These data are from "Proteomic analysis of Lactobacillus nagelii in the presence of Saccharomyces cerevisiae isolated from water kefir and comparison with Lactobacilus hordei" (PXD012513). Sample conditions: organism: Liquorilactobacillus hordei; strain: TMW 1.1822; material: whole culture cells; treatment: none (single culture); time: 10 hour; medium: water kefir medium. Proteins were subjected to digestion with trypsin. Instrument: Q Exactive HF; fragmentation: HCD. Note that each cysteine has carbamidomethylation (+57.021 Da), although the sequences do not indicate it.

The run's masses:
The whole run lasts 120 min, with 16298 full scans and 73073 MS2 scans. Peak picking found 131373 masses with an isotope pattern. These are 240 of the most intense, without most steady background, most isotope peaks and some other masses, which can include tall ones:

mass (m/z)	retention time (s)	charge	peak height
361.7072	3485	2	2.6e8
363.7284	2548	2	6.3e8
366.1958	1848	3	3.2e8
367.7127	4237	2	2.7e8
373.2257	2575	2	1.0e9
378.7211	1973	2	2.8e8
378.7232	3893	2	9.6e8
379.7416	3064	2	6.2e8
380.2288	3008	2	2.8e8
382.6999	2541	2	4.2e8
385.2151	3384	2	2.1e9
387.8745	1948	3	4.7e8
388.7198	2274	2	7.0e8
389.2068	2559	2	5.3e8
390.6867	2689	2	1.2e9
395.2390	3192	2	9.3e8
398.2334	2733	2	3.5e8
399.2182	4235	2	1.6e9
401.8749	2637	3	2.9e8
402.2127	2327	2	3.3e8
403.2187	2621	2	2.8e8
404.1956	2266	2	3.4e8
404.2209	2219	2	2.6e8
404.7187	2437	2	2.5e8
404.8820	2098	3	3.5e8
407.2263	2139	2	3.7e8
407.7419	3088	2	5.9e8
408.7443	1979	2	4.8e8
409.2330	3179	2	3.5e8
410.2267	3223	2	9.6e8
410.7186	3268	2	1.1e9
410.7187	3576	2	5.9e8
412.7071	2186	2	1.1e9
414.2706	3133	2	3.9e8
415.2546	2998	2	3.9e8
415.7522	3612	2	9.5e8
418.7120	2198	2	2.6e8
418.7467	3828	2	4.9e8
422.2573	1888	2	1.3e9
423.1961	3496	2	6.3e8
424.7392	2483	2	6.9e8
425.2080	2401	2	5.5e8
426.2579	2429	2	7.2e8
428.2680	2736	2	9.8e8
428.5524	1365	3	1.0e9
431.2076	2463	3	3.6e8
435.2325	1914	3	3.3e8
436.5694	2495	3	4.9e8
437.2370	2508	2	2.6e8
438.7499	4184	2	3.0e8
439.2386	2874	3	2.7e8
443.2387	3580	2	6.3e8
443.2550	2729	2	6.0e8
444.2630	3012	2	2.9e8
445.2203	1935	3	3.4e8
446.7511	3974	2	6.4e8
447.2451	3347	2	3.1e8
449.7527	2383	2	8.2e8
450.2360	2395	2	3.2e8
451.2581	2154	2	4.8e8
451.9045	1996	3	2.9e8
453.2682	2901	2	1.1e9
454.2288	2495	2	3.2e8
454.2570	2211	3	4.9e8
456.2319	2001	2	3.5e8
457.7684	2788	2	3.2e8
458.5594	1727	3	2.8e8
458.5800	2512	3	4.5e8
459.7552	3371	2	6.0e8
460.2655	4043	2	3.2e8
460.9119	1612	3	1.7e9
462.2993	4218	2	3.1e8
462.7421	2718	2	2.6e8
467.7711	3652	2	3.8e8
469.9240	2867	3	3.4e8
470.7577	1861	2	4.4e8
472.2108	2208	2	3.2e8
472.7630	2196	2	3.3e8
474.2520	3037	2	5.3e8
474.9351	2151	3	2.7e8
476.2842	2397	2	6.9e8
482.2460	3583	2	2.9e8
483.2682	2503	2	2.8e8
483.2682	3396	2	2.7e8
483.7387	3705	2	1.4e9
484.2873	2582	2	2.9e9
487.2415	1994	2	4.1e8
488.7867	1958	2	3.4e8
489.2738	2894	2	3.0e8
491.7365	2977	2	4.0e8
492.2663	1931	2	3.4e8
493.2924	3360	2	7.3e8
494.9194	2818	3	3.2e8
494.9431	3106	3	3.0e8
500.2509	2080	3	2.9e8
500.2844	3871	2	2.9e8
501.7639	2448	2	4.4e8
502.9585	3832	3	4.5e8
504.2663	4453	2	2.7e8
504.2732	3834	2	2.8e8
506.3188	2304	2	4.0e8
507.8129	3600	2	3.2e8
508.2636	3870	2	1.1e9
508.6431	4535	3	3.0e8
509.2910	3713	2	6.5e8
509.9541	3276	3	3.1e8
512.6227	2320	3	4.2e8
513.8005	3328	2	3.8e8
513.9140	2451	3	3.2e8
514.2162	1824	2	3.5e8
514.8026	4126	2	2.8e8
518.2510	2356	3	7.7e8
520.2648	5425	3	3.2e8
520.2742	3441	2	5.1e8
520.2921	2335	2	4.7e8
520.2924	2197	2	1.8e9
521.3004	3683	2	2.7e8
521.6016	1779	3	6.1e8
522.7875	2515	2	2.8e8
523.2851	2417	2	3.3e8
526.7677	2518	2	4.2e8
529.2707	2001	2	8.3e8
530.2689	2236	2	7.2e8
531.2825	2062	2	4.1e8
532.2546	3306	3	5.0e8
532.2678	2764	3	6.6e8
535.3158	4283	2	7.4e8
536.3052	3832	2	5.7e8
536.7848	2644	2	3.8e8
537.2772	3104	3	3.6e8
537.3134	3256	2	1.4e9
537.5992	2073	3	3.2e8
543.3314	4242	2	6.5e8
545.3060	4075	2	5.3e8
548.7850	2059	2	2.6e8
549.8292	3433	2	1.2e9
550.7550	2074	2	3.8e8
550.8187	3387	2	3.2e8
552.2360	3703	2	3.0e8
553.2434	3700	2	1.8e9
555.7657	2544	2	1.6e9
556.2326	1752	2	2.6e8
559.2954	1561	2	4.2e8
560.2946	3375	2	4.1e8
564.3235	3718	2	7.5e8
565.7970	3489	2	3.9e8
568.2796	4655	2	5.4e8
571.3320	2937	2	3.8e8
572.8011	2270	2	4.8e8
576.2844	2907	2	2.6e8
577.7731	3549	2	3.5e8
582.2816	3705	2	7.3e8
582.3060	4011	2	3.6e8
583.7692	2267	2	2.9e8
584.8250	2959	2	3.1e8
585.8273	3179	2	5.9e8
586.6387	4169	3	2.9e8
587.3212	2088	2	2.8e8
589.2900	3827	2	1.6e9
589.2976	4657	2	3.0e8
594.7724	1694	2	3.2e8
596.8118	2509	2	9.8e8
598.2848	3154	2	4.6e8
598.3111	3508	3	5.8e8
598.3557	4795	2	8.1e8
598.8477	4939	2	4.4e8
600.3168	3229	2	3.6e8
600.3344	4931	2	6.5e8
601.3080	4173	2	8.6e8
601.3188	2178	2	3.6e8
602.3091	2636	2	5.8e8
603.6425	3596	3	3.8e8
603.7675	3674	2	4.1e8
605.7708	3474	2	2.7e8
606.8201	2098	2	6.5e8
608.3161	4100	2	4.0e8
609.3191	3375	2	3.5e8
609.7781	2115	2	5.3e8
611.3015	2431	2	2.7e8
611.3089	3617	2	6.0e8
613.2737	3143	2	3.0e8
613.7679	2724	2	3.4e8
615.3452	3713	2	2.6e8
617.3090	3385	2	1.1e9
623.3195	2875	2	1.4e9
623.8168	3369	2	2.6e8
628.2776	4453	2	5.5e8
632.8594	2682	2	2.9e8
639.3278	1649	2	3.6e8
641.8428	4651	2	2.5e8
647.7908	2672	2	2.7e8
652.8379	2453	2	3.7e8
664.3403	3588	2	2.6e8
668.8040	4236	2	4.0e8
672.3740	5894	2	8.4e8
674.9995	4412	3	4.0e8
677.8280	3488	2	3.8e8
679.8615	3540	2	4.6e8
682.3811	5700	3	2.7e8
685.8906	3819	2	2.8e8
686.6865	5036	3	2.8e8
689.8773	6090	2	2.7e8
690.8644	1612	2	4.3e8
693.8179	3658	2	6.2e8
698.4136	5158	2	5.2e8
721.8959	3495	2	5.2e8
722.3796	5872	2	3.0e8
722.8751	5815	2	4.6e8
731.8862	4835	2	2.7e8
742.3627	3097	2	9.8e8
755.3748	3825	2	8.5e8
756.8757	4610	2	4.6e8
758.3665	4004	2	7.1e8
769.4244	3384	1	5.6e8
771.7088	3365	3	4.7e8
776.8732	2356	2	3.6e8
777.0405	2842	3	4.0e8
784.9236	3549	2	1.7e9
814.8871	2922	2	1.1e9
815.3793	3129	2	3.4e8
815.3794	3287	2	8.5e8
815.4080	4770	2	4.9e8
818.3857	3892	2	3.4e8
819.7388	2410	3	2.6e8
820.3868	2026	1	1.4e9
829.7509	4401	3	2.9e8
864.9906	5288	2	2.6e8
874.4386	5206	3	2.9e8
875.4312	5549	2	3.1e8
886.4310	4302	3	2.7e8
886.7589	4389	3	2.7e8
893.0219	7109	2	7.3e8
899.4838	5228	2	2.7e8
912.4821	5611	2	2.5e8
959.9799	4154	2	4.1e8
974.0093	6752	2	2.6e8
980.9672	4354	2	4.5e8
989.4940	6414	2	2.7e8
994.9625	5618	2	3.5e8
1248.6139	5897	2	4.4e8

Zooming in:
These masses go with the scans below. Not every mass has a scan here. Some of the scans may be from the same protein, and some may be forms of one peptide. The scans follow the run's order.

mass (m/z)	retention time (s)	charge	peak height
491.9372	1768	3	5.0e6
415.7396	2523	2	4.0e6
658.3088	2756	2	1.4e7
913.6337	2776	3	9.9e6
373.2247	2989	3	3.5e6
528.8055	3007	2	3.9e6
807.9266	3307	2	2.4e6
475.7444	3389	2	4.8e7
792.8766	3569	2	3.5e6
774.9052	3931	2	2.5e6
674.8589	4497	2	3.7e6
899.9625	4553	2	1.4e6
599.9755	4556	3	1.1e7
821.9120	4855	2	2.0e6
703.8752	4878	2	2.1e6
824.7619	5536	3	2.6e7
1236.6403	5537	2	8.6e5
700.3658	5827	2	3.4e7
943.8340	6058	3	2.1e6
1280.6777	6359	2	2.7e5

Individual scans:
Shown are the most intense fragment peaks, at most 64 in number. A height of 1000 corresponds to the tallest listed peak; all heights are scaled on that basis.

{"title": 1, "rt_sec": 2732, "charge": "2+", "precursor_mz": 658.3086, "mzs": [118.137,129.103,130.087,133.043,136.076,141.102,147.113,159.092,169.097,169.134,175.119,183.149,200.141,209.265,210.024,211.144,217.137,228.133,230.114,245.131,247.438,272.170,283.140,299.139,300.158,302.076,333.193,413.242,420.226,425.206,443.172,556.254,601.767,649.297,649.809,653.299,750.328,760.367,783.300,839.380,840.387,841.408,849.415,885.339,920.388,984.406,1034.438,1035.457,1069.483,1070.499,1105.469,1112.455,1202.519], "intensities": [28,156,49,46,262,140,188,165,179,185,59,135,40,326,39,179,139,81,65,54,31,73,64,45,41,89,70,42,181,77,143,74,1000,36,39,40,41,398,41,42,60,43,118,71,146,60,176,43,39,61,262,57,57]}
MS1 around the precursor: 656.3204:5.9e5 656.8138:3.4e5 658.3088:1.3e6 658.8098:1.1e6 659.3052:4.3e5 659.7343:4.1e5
Suggested sequence: IPANCPQDSWK [0.99]
Source protein: Aminotransferase (BSQ49_04260, A0A3S6QNF0, Liquorilactobacillus hordei)
Matched peaks:
y10 2+: 601.767
y6: 760.367
y9: 1105.469
y1: 147.113
y3: 420.226
internal PA: 169.097
b2: 211.144
y8: 1034.438
W immonium: 159.092
y1-H2O: 129.103
y7: 920.388
internal PANC: 443.172
internal PA-CO: 141.102
a2: 183.149
b5: 556.254
y2: 333.193
internal PAN: 283.140
y10: 1202.519
y1-NH3: 130.087
C(cam) immonium: 133.043
b6: 653.299
precursor-H2O 2+: 649.297

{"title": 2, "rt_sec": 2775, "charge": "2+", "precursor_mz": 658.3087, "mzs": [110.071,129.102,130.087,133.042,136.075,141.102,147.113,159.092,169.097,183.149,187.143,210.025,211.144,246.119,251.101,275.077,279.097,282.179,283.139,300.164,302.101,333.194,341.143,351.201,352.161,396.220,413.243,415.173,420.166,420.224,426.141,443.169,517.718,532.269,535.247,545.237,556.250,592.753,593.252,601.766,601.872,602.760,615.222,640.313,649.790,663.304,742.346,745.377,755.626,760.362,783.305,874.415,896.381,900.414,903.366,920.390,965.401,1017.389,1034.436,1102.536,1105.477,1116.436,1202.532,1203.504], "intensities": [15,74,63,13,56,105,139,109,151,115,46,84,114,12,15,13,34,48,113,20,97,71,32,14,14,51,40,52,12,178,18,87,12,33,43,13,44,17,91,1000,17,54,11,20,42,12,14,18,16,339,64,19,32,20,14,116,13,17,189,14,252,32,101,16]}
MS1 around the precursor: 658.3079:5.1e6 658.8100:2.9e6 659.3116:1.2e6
The same precursor as scan 1. Shared peaks include scan 1's y2, y3, y6, y7, y8, y9, y10 and y10 2+.
Suggested sequence: IPANCPQDSWK [0.99]
Source protein: Aminotransferase (BSQ49_04260, A0A3S6QNF0, Liquorilactobacillus hordei)
Matched peaks:
y10 2+: 601.766
y6: 760.362
y9: 1105.477
y8: 1034.436
y3: 420.224
internal PA: 169.097
y1: 147.113
y7: 920.390
a2: 183.149
b2: 211.144
internal PAN: 283.139
W immonium: 159.092
internal PA-CO: 141.102
y10: 1202.532
y10-NH3 2+: 593.252
internal PANC: 443.169
y1-H2O: 129.102
y2: 333.194
y1-NH3: 130.087
b4: 396.220
b3: 282.179
b5: 556.250
y4: 535.247
precursor-NH3 2+: 649.790
b8: 896.381
internal PQD: 341.143
y10-H2O 2+: 592.753
y7-NH3: 903.366
y6-H2O: 742.346
b9-H2O: 965.401
C(cam) immonium: 133.042
y5: 663.304
y8 2+: 517.718

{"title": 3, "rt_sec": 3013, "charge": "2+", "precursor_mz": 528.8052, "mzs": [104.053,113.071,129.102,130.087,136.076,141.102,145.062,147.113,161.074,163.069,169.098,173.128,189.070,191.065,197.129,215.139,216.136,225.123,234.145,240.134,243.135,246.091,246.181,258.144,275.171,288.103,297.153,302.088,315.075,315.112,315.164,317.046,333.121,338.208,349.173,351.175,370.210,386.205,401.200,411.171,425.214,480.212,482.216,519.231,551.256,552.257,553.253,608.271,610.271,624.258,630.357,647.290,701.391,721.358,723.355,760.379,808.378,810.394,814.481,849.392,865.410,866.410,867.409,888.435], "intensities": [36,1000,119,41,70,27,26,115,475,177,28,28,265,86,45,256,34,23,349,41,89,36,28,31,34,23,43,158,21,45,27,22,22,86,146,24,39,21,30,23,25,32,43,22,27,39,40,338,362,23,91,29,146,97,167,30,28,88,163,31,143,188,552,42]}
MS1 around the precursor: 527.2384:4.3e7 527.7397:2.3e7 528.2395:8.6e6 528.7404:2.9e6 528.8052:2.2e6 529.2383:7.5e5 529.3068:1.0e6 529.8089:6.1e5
Suggested sequence: EILANQLQK [0.99]
Source protein: Rqc2 homolog RqcH (rqcH, A0A3S6QP97, Liquorilactobacillus hordei)
Matched peaks:
a2: 215.139
y7: 814.481
y6: 701.391
y1-H2O: 129.102
y1: 147.113
y5: 630.357
b2: 243.135
b3-H2O: 338.208
y1-NH3: 130.087
y2: 275.171
y2-NH3: 258.144
b2-H2O: 225.123
Apparently also in the isolation window: GMGSLGAMDSK (2+, m/z 527.24): b2 189.070, y2 234.145, b3 246.091, b4 333.121, y3 349.173, y4 480.212, y6 608.271, y7 721.358, y9 865.410

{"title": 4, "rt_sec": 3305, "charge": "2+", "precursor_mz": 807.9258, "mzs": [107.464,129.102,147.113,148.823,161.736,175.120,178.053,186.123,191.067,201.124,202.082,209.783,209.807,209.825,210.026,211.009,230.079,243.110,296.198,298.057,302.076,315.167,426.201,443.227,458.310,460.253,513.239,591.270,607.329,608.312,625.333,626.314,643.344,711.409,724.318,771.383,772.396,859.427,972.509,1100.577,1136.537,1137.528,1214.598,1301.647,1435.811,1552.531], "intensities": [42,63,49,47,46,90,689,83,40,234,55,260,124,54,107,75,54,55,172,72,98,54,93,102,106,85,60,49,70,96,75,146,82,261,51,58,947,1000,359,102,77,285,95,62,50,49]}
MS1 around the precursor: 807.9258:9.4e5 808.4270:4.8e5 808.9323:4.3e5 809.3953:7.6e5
Suggested sequence: ISLSNQLSPSQNAQK [0.99]
Source protein: Rqc2 homolog RqcH (rqcH, A0A3S6QP97, Liquorilactobacillus hordei)
Matched peaks:
y8: 859.427
y7: 772.396
y9: 972.509
b2: 201.124
b3-H2O: 296.198
b6-NH3: 626.314
y10: 1100.577
y4-NH3: 443.227
y4: 460.253
b6: 643.344
b6-H2O: 625.333
y1-H2O: 129.102
y12: 1301.647
internal SN: 202.082
internal NQ: 243.110
internal LSN: 315.167
y1: 147.113

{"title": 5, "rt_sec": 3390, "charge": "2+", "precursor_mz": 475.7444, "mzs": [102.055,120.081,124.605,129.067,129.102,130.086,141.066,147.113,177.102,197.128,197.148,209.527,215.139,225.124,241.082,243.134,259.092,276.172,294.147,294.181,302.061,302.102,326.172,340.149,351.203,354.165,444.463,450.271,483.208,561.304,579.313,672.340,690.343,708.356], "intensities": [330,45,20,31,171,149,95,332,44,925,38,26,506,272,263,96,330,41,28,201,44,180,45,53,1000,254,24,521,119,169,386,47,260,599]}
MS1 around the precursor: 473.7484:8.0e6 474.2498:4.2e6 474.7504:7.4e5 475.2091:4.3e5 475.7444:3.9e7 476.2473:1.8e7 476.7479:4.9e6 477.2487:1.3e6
Suggested sequence: ELEEVGFK [0.99]
Source protein: Aminotransferase (BSQ49_04260, A0A3S6QNF0, Liquorilactobacillus hordei)
Matched peaks:
y3: 351.203
y6: 708.356
y4: 450.271
a2: 215.139
y5: 579.313
y1: 147.113
a1: 102.055
internal EE: 259.092
b2-H2O: 225.124
internal EE-H2O: 241.082
y6-H2O: 690.343
b3-H2O: 354.165
y2: 294.181
y1-H2O: 129.102
y5-H2O: 561.304
y1-NH3: 130.086
b4-H2O: 483.208
b2: 243.134
F immonium: 120.081
y2-H2O: 276.172

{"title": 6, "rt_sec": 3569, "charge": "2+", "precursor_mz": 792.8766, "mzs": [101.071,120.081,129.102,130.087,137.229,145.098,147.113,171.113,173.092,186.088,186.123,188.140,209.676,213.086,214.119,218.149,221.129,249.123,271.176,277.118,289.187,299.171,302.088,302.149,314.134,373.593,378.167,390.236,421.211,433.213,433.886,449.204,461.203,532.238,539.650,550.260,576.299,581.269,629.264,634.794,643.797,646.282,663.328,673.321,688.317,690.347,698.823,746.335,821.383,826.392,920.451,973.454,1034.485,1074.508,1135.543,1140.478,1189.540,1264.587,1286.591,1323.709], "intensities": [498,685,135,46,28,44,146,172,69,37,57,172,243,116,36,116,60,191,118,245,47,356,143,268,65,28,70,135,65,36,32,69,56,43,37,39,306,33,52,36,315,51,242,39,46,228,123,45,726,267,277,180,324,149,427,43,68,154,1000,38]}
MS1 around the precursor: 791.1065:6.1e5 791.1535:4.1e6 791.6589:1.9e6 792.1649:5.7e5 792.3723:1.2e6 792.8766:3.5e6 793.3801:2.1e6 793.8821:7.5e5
Suggested sequence: LGQPDTFYSSENVK [0.99]
Source protein: Rqc2 homolog RqcH (rqcH, A0A3S6QP97, Liquorilactobacillus hordei)
Matched peaks:
y11: 1286.591
F immonium: 120.081
Q immonium: 101.071
b3: 299.171
y11 2+: 643.797
y5: 576.299
y7: 826.392
y6: 663.328
internal TF: 249.123
y8: 973.454
b2: 171.113
y9: 1074.508
y1: 147.113
y1-H2O: 129.102
y12-H2O 2+: 698.823
a3: 271.176
internal PD: 213.086
y10: 1189.540
internal PDT: 314.134
internal TF-CO: 221.129
internal NV-CO: 186.123
internal PDTF: 461.203
y1-NH3: 130.087
internal GQ: 186.088
internal NV: 214.119
y11-H2O 2+: 634.794
Apparently also in the isolation window: ATFETNVMNGETAAK (2+, m/z 792.37): b2 173.092, y2 218.149, y3 289.187, y4 390.236, b4 449.204, y8 821.383, y9 920.451, y11 1135.543, y12 1264.587

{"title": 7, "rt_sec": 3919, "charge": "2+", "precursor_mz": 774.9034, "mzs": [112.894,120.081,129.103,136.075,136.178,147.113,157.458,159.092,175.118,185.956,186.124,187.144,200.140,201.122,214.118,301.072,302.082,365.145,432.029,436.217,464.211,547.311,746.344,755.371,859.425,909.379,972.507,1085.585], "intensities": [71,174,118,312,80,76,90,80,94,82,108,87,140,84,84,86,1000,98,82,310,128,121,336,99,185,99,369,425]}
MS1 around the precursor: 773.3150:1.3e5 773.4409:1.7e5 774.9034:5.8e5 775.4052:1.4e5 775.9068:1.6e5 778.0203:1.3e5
Suggested sequence: YSNVLLINQNENK [0.99]
Source protein: Rqc2 homolog RqcH (rqcH, A0A3S6QP97, Liquorilactobacillus hordei)
Matched peaks:
y9: 1085.585
y8: 972.507
y6: 746.344
Y immonium: 136.075
a4: 436.217
y7: 859.425
b4: 464.211
y1-H2O: 129.103
b3: 365.145
y1: 147.113

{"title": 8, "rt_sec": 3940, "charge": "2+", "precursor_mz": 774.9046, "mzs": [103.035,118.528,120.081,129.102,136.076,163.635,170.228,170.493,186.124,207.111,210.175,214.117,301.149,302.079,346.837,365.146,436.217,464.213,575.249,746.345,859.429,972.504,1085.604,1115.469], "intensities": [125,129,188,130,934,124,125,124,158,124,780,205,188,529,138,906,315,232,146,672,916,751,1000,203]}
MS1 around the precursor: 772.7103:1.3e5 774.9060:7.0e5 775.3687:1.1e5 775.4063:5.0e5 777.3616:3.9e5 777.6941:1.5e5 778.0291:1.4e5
Same precursor as scan 7 and at about the same time. Recurring here: that scan's b3, b4, y6, y7, y8 and y9.
Suggested sequence: YSNVLLINQNENK [0.90]
Source protein: Rqc2 homolog RqcH (rqcH, A0A3S6QP97, Liquorilactobacillus hordei)
Matched peaks:
y9: 1085.604
Y immonium: 136.076
y7: 859.429
b3: 365.146
y8: 972.504
y6: 746.345
a4: 436.217
b4: 464.213
internal NV: 214.117
internal SNV: 301.149
internal NV-CO: 186.124
y1-H2O: 129.102

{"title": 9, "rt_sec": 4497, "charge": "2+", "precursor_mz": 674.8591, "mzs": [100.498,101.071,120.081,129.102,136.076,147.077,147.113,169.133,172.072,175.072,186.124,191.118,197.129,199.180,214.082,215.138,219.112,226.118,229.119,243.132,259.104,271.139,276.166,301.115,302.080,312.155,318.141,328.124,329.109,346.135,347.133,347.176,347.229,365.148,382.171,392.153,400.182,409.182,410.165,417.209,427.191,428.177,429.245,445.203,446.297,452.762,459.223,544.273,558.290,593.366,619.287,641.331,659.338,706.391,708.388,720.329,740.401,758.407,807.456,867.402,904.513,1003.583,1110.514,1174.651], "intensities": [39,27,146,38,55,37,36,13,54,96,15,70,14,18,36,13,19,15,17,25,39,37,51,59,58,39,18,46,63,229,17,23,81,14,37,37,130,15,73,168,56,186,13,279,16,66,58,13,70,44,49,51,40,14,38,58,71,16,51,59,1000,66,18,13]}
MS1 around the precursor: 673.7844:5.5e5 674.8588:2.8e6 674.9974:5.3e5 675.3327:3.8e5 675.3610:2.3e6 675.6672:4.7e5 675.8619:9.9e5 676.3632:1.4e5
Suggested sequence: SSGNVPVDFVTVK [0.99]
Source protein: Rqc2 homolog RqcH (rqcH, A0A3S6QP97, Liquorilactobacillus hordei)
Matched peaks:
y8: 904.513
b5: 445.203
b4: 346.135
b5-NH3: 428.177
a5: 417.209
F immonium: 120.081
b2: 175.072
y3: 347.229
internal PVDFV: 558.290
y9: 1003.583
y8 2+: 452.762
b4-NH3: 329.109
internal PVDF: 459.223
b5-H2O: 427.191
internal GN: 172.072
b7: 641.331
y7: 807.456
b4-H2O: 328.124
y5: 593.366
internal PVDFVT: 659.338
internal PVD: 312.155
internal SGN: 259.104
y6: 708.388
y1-H2O: 129.102
internal GNV: 271.139
a2: 147.077
b3-H2O: 214.082
y1: 147.113
a4: 318.141
y4: 446.297
internal VP: 197.129
internal VP-CO: 169.133
y11: 1174.651

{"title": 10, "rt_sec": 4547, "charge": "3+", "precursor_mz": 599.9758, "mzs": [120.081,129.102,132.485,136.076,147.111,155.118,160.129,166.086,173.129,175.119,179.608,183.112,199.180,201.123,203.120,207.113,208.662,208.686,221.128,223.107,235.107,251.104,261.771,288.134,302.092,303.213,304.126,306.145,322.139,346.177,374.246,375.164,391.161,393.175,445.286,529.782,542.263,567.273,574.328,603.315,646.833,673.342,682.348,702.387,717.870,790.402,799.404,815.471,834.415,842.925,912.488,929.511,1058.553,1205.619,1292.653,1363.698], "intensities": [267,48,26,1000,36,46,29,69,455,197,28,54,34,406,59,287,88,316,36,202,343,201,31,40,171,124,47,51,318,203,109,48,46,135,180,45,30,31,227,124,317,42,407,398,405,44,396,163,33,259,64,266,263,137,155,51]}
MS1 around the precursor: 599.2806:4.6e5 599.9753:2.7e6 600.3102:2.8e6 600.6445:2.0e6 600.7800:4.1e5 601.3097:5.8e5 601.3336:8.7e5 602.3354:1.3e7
Suggested sequence: ISYAASFENLQEAAKR [0.99]
Source protein: Aminotransferase (BSQ49_04260, A0A3S6QNF0, Liquorilactobacillus hordei)
Matched peaks:
Y immonium: 136.076
a2: 173.129
y12 2+: 682.348
b2: 201.123
y13 2+: 717.870
y6: 702.387
y14 2+: 799.404
internal YA: 235.107
internal SYA: 322.139
y11 2+: 646.833
internal YA-CO: 207.113
F immonium: 120.081
y8: 929.511
y9: 1058.553
y15 2+: 842.925
y5: 574.328
b3-H2O: 346.177
internal SY-CO: 223.107
internal SY: 251.104
y1: 175.119
y4: 445.286
y7: 815.471
y11: 1292.653
y10: 1205.619
internal SYAA: 393.175
y10 2+: 603.315
y2: 303.213
y3: 374.246
y8-NH3: 912.488
b2-H2O: 183.112
y12: 1363.698
internal YAA: 306.145
internal SYA-H2O: 304.126
internal FEN: 391.161
y9 2+: 529.782
y14-H2O 2+: 790.402
y12-H2O 2+: 673.342

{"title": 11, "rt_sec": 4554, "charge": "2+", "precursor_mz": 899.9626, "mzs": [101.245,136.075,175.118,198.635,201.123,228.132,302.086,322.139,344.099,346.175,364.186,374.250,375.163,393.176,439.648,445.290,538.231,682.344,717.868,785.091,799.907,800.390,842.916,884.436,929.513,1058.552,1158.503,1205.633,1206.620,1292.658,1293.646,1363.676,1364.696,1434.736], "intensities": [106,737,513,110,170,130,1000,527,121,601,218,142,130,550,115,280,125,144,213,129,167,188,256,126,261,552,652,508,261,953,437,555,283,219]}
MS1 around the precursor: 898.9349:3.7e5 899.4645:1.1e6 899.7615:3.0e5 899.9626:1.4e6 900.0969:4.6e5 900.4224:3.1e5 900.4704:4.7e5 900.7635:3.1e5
Suggested sequence: ISYAASFENLQEAAKR with an M+1 precursor [0.99]
Source protein: Aminotransferase (BSQ49_04260, A0A3S6QNF0, Liquorilactobacillus hordei)
Matched peaks:
y11: 1292.658
Y immonium: 136.075
b3-H2O: 346.175
y9: 1058.552
internal SYAA: 393.176
internal SYA: 322.139
y1: 175.118
y10: 1205.633
y4: 445.290
y8: 929.513
y15 2+: 842.916
y13: 1434.736
b3: 364.186
y13 2+: 717.868
b2: 201.123
y12 2+: 682.344
y3: 374.250
internal NL: 228.132

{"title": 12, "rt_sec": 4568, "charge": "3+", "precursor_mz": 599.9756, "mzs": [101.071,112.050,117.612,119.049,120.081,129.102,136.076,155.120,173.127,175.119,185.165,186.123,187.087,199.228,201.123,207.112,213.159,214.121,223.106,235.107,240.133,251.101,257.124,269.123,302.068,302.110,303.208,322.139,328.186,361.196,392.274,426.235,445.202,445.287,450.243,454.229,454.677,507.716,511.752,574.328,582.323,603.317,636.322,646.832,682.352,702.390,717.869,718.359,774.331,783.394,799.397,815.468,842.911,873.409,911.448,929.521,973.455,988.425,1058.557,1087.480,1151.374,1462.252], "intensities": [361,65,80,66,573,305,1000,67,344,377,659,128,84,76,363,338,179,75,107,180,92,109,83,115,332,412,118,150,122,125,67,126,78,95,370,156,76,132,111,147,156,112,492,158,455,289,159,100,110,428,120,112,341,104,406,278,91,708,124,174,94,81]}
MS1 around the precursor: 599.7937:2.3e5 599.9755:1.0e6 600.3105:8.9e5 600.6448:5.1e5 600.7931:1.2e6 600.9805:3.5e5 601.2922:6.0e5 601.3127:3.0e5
Same precursor as scan 10 and at about the same time. Shared peaks include that scan's y8, y9, y10 2+, y11 2+, y12 2+, y13 2+, y14 2+ and y15 2+.
Suggested sequence: ISYAASFENLQEAAKR [0.99]
Source protein: Aminotransferase (BSQ49_04260, A0A3S6QNF0, Liquorilactobacillus hordei)
Matched peaks:
Y immonium: 136.076
F immonium: 120.081
y12 2+: 682.352
y1: 175.119
b2: 201.123
Q immonium: 101.071
a2: 173.127
y15 2+: 842.911
y6: 702.390
y8: 929.521
y13 2+: 717.869
y11 2+: 646.832
internal SYA: 322.139
y5: 574.328
y9: 1058.557
y14 2+: 799.397
y7: 815.468
y10 2+: 603.317
y4: 445.287

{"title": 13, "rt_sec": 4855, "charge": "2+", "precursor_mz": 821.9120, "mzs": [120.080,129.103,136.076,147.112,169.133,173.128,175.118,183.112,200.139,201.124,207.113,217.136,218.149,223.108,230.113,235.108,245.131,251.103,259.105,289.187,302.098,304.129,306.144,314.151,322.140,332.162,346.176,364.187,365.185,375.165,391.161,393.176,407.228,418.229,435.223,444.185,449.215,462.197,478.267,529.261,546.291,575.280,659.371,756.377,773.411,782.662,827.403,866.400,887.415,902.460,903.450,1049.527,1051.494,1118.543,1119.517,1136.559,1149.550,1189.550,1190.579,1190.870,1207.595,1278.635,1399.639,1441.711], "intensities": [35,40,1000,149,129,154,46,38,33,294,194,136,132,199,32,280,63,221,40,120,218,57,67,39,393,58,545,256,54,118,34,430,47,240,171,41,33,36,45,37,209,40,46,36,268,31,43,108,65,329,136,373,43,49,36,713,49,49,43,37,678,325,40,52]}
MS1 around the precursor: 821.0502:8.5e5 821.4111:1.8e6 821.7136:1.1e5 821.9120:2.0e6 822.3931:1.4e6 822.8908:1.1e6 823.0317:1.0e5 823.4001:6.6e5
Suggested sequence: ISYAASFENLQEAAK with an M+1 precursor [0.99]
Source protein: Aminotransferase (BSQ49_04260, A0A3S6QNF0, Liquorilactobacillus hordei)
Matched peaks:
Y immonium: 136.076
y10: 1136.559
y11: 1207.595
b3-H2O: 346.176
internal SYAA: 393.176
internal SYA: 322.140
y9: 1049.527
y8: 902.460
y12: 1278.635
b2: 201.124
internal YA: 235.108
y7: 773.411
b3: 364.187
y4: 418.229
internal SY: 251.103
y5: 546.291
internal SY-CO: 223.108
internal YA-CO: 207.113
b4: 435.223
a2: 173.128
y1: 147.112
y2: 218.149
y3: 289.187
internal YAA: 306.144
internal SYA-H2O: 304.129
y13: 1441.711
y10-H2O: 1118.543
a4: 407.228
y6: 659.371
y11-NH3: 1190.579
b6-H2O: 575.280
y1-H2O: 129.103
b2-H2O: 183.112
y5-NH3: 529.261
F immonium: 120.080
internal FEN: 391.161
y2-H2O: 200.139
internal AAS: 230.113

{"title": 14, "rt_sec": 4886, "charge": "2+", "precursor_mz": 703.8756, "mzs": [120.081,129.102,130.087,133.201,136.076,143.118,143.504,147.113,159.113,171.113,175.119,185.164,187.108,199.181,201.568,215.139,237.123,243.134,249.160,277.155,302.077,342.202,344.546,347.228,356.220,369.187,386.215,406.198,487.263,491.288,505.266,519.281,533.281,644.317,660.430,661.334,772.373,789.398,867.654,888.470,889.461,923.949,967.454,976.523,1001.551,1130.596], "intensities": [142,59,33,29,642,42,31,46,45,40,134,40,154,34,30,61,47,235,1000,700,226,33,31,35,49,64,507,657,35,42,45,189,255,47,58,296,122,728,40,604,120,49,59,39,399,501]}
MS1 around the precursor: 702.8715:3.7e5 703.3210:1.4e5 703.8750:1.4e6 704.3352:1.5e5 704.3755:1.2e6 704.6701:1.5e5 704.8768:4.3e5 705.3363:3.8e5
Suggested sequence: YLELVQQFPNR [0.99]
Source protein: Rqc2 homolog RqcH (rqcH, A0A3S6QP97, Liquorilactobacillus hordei)
Matched peaks:
a2: 249.160
y6: 789.398
b2: 277.155
b3: 406.198
Y immonium: 136.076
y7: 888.470
y3: 386.215
y9: 1130.596
y8: 1001.551
y4: 533.281
internal LE: 243.134
b4: 519.281
F immonium: 120.081
y1: 175.119
y6-NH3: 772.373
y3-NH3: 369.187
internal LE-CO: 215.139
internal LEL: 356.220
y5-NH3: 644.317
a4: 491.288
internal ELV: 342.202

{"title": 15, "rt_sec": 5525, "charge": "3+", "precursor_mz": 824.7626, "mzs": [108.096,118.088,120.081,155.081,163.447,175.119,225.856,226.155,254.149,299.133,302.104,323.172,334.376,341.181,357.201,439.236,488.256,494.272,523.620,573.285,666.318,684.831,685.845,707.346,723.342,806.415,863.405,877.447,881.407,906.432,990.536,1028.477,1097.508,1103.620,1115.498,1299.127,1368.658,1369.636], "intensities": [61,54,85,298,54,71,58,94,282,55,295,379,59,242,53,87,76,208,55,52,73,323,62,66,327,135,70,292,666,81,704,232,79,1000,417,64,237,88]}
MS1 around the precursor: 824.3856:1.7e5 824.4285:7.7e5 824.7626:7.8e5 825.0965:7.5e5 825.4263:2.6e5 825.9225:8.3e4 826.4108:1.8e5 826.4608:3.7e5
Suggested sequence: ALANEAHVAIIPGVSFGTGGDGYVR with an M+1 precursor [0.99]
Source protein: Aminotransferase (BSQ49_04260, A0A3S6QNF0, Liquorilactobacillus hordei)
Matched peaks:
b11: 1103.620
b10: 990.536
y9: 881.407
y7: 723.342
y14 2+: 684.831
internal PG: 155.081
b9: 877.447
internal PGV: 254.149
internal PGVS: 341.181
y14: 1368.658
y10: 1028.477
y4: 494.272
b8: 806.415
F immonium: 120.081
y11-H2O: 1097.508
y6: 666.318
y1: 175.119
y9-H2O: 863.405
b7: 707.346

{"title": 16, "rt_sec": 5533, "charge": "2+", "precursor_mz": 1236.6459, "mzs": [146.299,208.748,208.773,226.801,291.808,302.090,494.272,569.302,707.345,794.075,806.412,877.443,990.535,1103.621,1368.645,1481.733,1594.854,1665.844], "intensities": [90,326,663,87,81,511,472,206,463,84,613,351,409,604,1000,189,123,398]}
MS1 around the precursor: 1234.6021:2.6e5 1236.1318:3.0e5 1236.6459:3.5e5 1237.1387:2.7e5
Suggested sequence: ALANEAHVAIIPGVSFGTGGDGYVR with an M+1 precursor [0.90]
Source protein: Aminotransferase (BSQ49_04260, A0A3S6QNF0, Liquorilactobacillus hordei)
Matched peaks:
y14: 1368.645
b8: 806.412
b11: 1103.621
y4: 494.272
b7: 707.345
b10: 990.535
y17: 1665.844
b9: 877.443
y15: 1481.733

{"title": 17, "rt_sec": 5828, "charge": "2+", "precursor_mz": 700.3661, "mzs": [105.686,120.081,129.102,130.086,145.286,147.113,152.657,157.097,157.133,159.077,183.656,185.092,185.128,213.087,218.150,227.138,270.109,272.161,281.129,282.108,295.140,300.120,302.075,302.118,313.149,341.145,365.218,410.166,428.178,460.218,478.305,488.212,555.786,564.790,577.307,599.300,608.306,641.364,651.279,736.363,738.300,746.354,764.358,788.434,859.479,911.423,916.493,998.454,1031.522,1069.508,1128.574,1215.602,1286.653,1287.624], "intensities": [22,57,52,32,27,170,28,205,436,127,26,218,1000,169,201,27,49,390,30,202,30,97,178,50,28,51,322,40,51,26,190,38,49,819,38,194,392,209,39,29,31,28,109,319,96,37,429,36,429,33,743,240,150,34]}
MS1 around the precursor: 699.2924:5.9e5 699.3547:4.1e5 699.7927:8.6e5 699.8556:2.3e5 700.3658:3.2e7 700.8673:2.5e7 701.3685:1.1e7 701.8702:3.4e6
Suggested sequence: IASPDGAFYIFAK [0.99]
Source protein: Aminotransferase (BSQ49_04260, A0A3S6QNF0, Liquorilactobacillus hordei)
Matched peaks:
b2: 185.128
y10 2+: 564.790
y10: 1128.574
a2: 157.133
y9: 1031.522
y8: 916.493
y11 2+: 608.306
b3: 272.161
y3: 365.218
y6: 788.434
y11: 1215.602
internal SP: 185.092
y5: 641.364
internal SP-CO: 157.097
internal SPD-H2O: 282.108
y2: 218.150
y11-H2O 2+: 599.300
y4: 478.305
y1: 147.113
internal PD: 213.087
y12: 1286.653
internal AS: 159.077
internal SPD: 300.120
y7: 859.479
F immonium: 120.081
y1-H2O: 129.102
internal PDGA: 341.145
internal PDG: 270.109
y10-H2O 2+: 555.786
internal PDGAFY: 651.279
internal PDGAF: 488.212
y1-NH3: 130.086

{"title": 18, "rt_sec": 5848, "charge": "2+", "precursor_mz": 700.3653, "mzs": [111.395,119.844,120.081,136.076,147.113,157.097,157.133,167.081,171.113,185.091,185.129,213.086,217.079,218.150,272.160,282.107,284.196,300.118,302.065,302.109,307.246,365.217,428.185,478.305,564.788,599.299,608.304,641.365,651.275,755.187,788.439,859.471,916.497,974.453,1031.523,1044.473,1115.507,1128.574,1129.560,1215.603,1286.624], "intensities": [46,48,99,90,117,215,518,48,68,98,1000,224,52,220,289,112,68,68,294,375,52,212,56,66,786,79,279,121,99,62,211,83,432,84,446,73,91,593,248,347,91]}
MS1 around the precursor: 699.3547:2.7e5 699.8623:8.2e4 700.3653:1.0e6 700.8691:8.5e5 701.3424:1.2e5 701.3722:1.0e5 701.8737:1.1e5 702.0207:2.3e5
Same precursor as scan 17 and at about the same time. Recurring here: that scan's y6, y7, y8, y9, y10, y10 2+, y11 and y11 2+.
Suggested sequence: IASPDGAFYIFAK [0.99]
Source protein: Aminotransferase (BSQ49_04260, A0A3S6QNF0, Liquorilactobacillus hordei)
Matched peaks:
b2: 185.129
y10 2+: 564.788
y10: 1128.574
a2: 157.133
y9: 1031.523
y8: 916.497
y11: 1215.603
b3: 272.160
y11 2+: 608.304
internal PD: 213.086
y2: 218.150
internal SP-CO: 157.097
y3: 365.217
y6: 788.439
y5: 641.365
y1: 147.113
internal SPD-H2O: 282.107
F immonium: 120.081
internal PDGAFY: 651.275
internal SP: 185.091
Y immonium: 136.076
y7: 859.471
y11-H2O 2+: 599.299
internal SPD: 300.118
y4: 478.305
internal SP-H2O: 167.081

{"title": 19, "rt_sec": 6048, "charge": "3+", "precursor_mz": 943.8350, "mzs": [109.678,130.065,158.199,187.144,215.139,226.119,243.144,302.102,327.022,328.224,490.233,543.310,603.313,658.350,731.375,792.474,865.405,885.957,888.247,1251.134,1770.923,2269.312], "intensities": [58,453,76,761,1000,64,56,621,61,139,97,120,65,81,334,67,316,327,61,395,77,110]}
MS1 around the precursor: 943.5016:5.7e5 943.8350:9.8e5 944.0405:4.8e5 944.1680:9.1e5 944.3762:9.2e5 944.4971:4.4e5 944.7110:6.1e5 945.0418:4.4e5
Suggested sequence: TLLPGATYIQPPKQDLLNPFGSDSQK with an M+1 precursor [0.60]
Source protein: Rqc2 homolog RqcH (rqcH, A0A3S6QP97, Liquorilactobacillus hordei), if the peptide is right
Matched peaks:
b2: 215.139
a2: 187.144
y23 2+: 1251.134
y16 2+: 885.957
y8: 865.405
b3: 328.224
y9 2+: 490.233
y16: 1770.923
y11 2+: 603.313
internal QP: 226.119

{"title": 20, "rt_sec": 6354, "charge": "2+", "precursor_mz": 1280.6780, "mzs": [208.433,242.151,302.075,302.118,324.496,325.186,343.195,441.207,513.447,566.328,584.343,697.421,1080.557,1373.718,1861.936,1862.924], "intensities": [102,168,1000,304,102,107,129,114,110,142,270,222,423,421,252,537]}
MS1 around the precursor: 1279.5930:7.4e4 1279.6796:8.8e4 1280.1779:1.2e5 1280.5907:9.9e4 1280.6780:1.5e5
Suggested sequence: IQITQIPYNNPPVPTNFTMTLR with an M+2 precursor [0.55]
Source protein: Rqc2 homolog RqcH (rqcH, A0A3S6QP97, Liquorilactobacillus hordei), if the peptide is right
Matched peaks:
y16 isotope: 1862.924
y9: 1080.557
b5: 584.343
y16: 1861.936
b6: 697.421
b2: 242.151
b5-H2O: 566.328

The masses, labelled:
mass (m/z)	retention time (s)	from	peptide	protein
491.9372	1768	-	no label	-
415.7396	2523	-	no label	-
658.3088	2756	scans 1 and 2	IPANCPQDSWK	Aminotransferase (A0A3S6QNF0)
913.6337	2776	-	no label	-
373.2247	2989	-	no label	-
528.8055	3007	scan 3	EILANQLQK	rqcH
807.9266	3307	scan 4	ISLSNQLSPSQNAQK	rqcH
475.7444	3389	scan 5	ELEEVGFK	Aminotransferase (A0A3S6QNF0)
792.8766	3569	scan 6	LGQPDTFYSSENVK	rqcH
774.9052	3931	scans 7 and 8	YSNVLLINQNENK	rqcH
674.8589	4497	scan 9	SSGNVPVDFVTVK	rqcH
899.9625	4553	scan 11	ISYAASFENLQEAAKR with an M+1 precursor	Aminotransferase (A0A3S6QNF0)
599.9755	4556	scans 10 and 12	ISYAASFENLQEAAKR	Aminotransferase (A0A3S6QNF0)
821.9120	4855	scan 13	ISYAASFENLQEAAK with an M+1 precursor	Aminotransferase (A0A3S6QNF0)
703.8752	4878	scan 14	YLELVQQFPNR	rqcH
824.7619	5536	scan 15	ALANEAHVAIIPGVSFGTGGDGYVR with an M+1 precursor	Aminotransferase (A0A3S6QNF0)
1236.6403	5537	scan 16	ALANEAHVAIIPGVSFGTGGDGYVR with an M+1 precursor	Aminotransferase (A0A3S6QNF0)
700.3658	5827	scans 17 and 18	IASPDGAFYIFAK	Aminotransferase (A0A3S6QNF0)
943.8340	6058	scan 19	TLLPGATYIQPPKQDLLNPFGSDSQK with an M+1 precursor (uncertain)	rqcH, if the peptide is right
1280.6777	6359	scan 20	IQITQIPYNNPPVPTNFTMTLR with an M+2 precursor (uncertain)	rqcH, if the peptide is right

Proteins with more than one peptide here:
- Scans 1, 2, 5, 10, 11, 12, 13, 15, 16, 17 and 18: 6 peptides of Aminotransferase (BSQ49_04260, A0A3S6QNF0, Liquorilactobacillus hordei). These scans cover residues 304-335 and 339-379 of its 388 residues.
- Scans 3, 4, 6, 7, 8, 9 and 14: 6 peptides of Rqc2 homolog RqcH (rqcH, A0A3S6QP97, Liquorilactobacillus hordei). These scans cover residues 126-138, 181-200, 355-369, 442-455 and 517-529 of its 565 residues. Scans 19 and 20 may belong here too.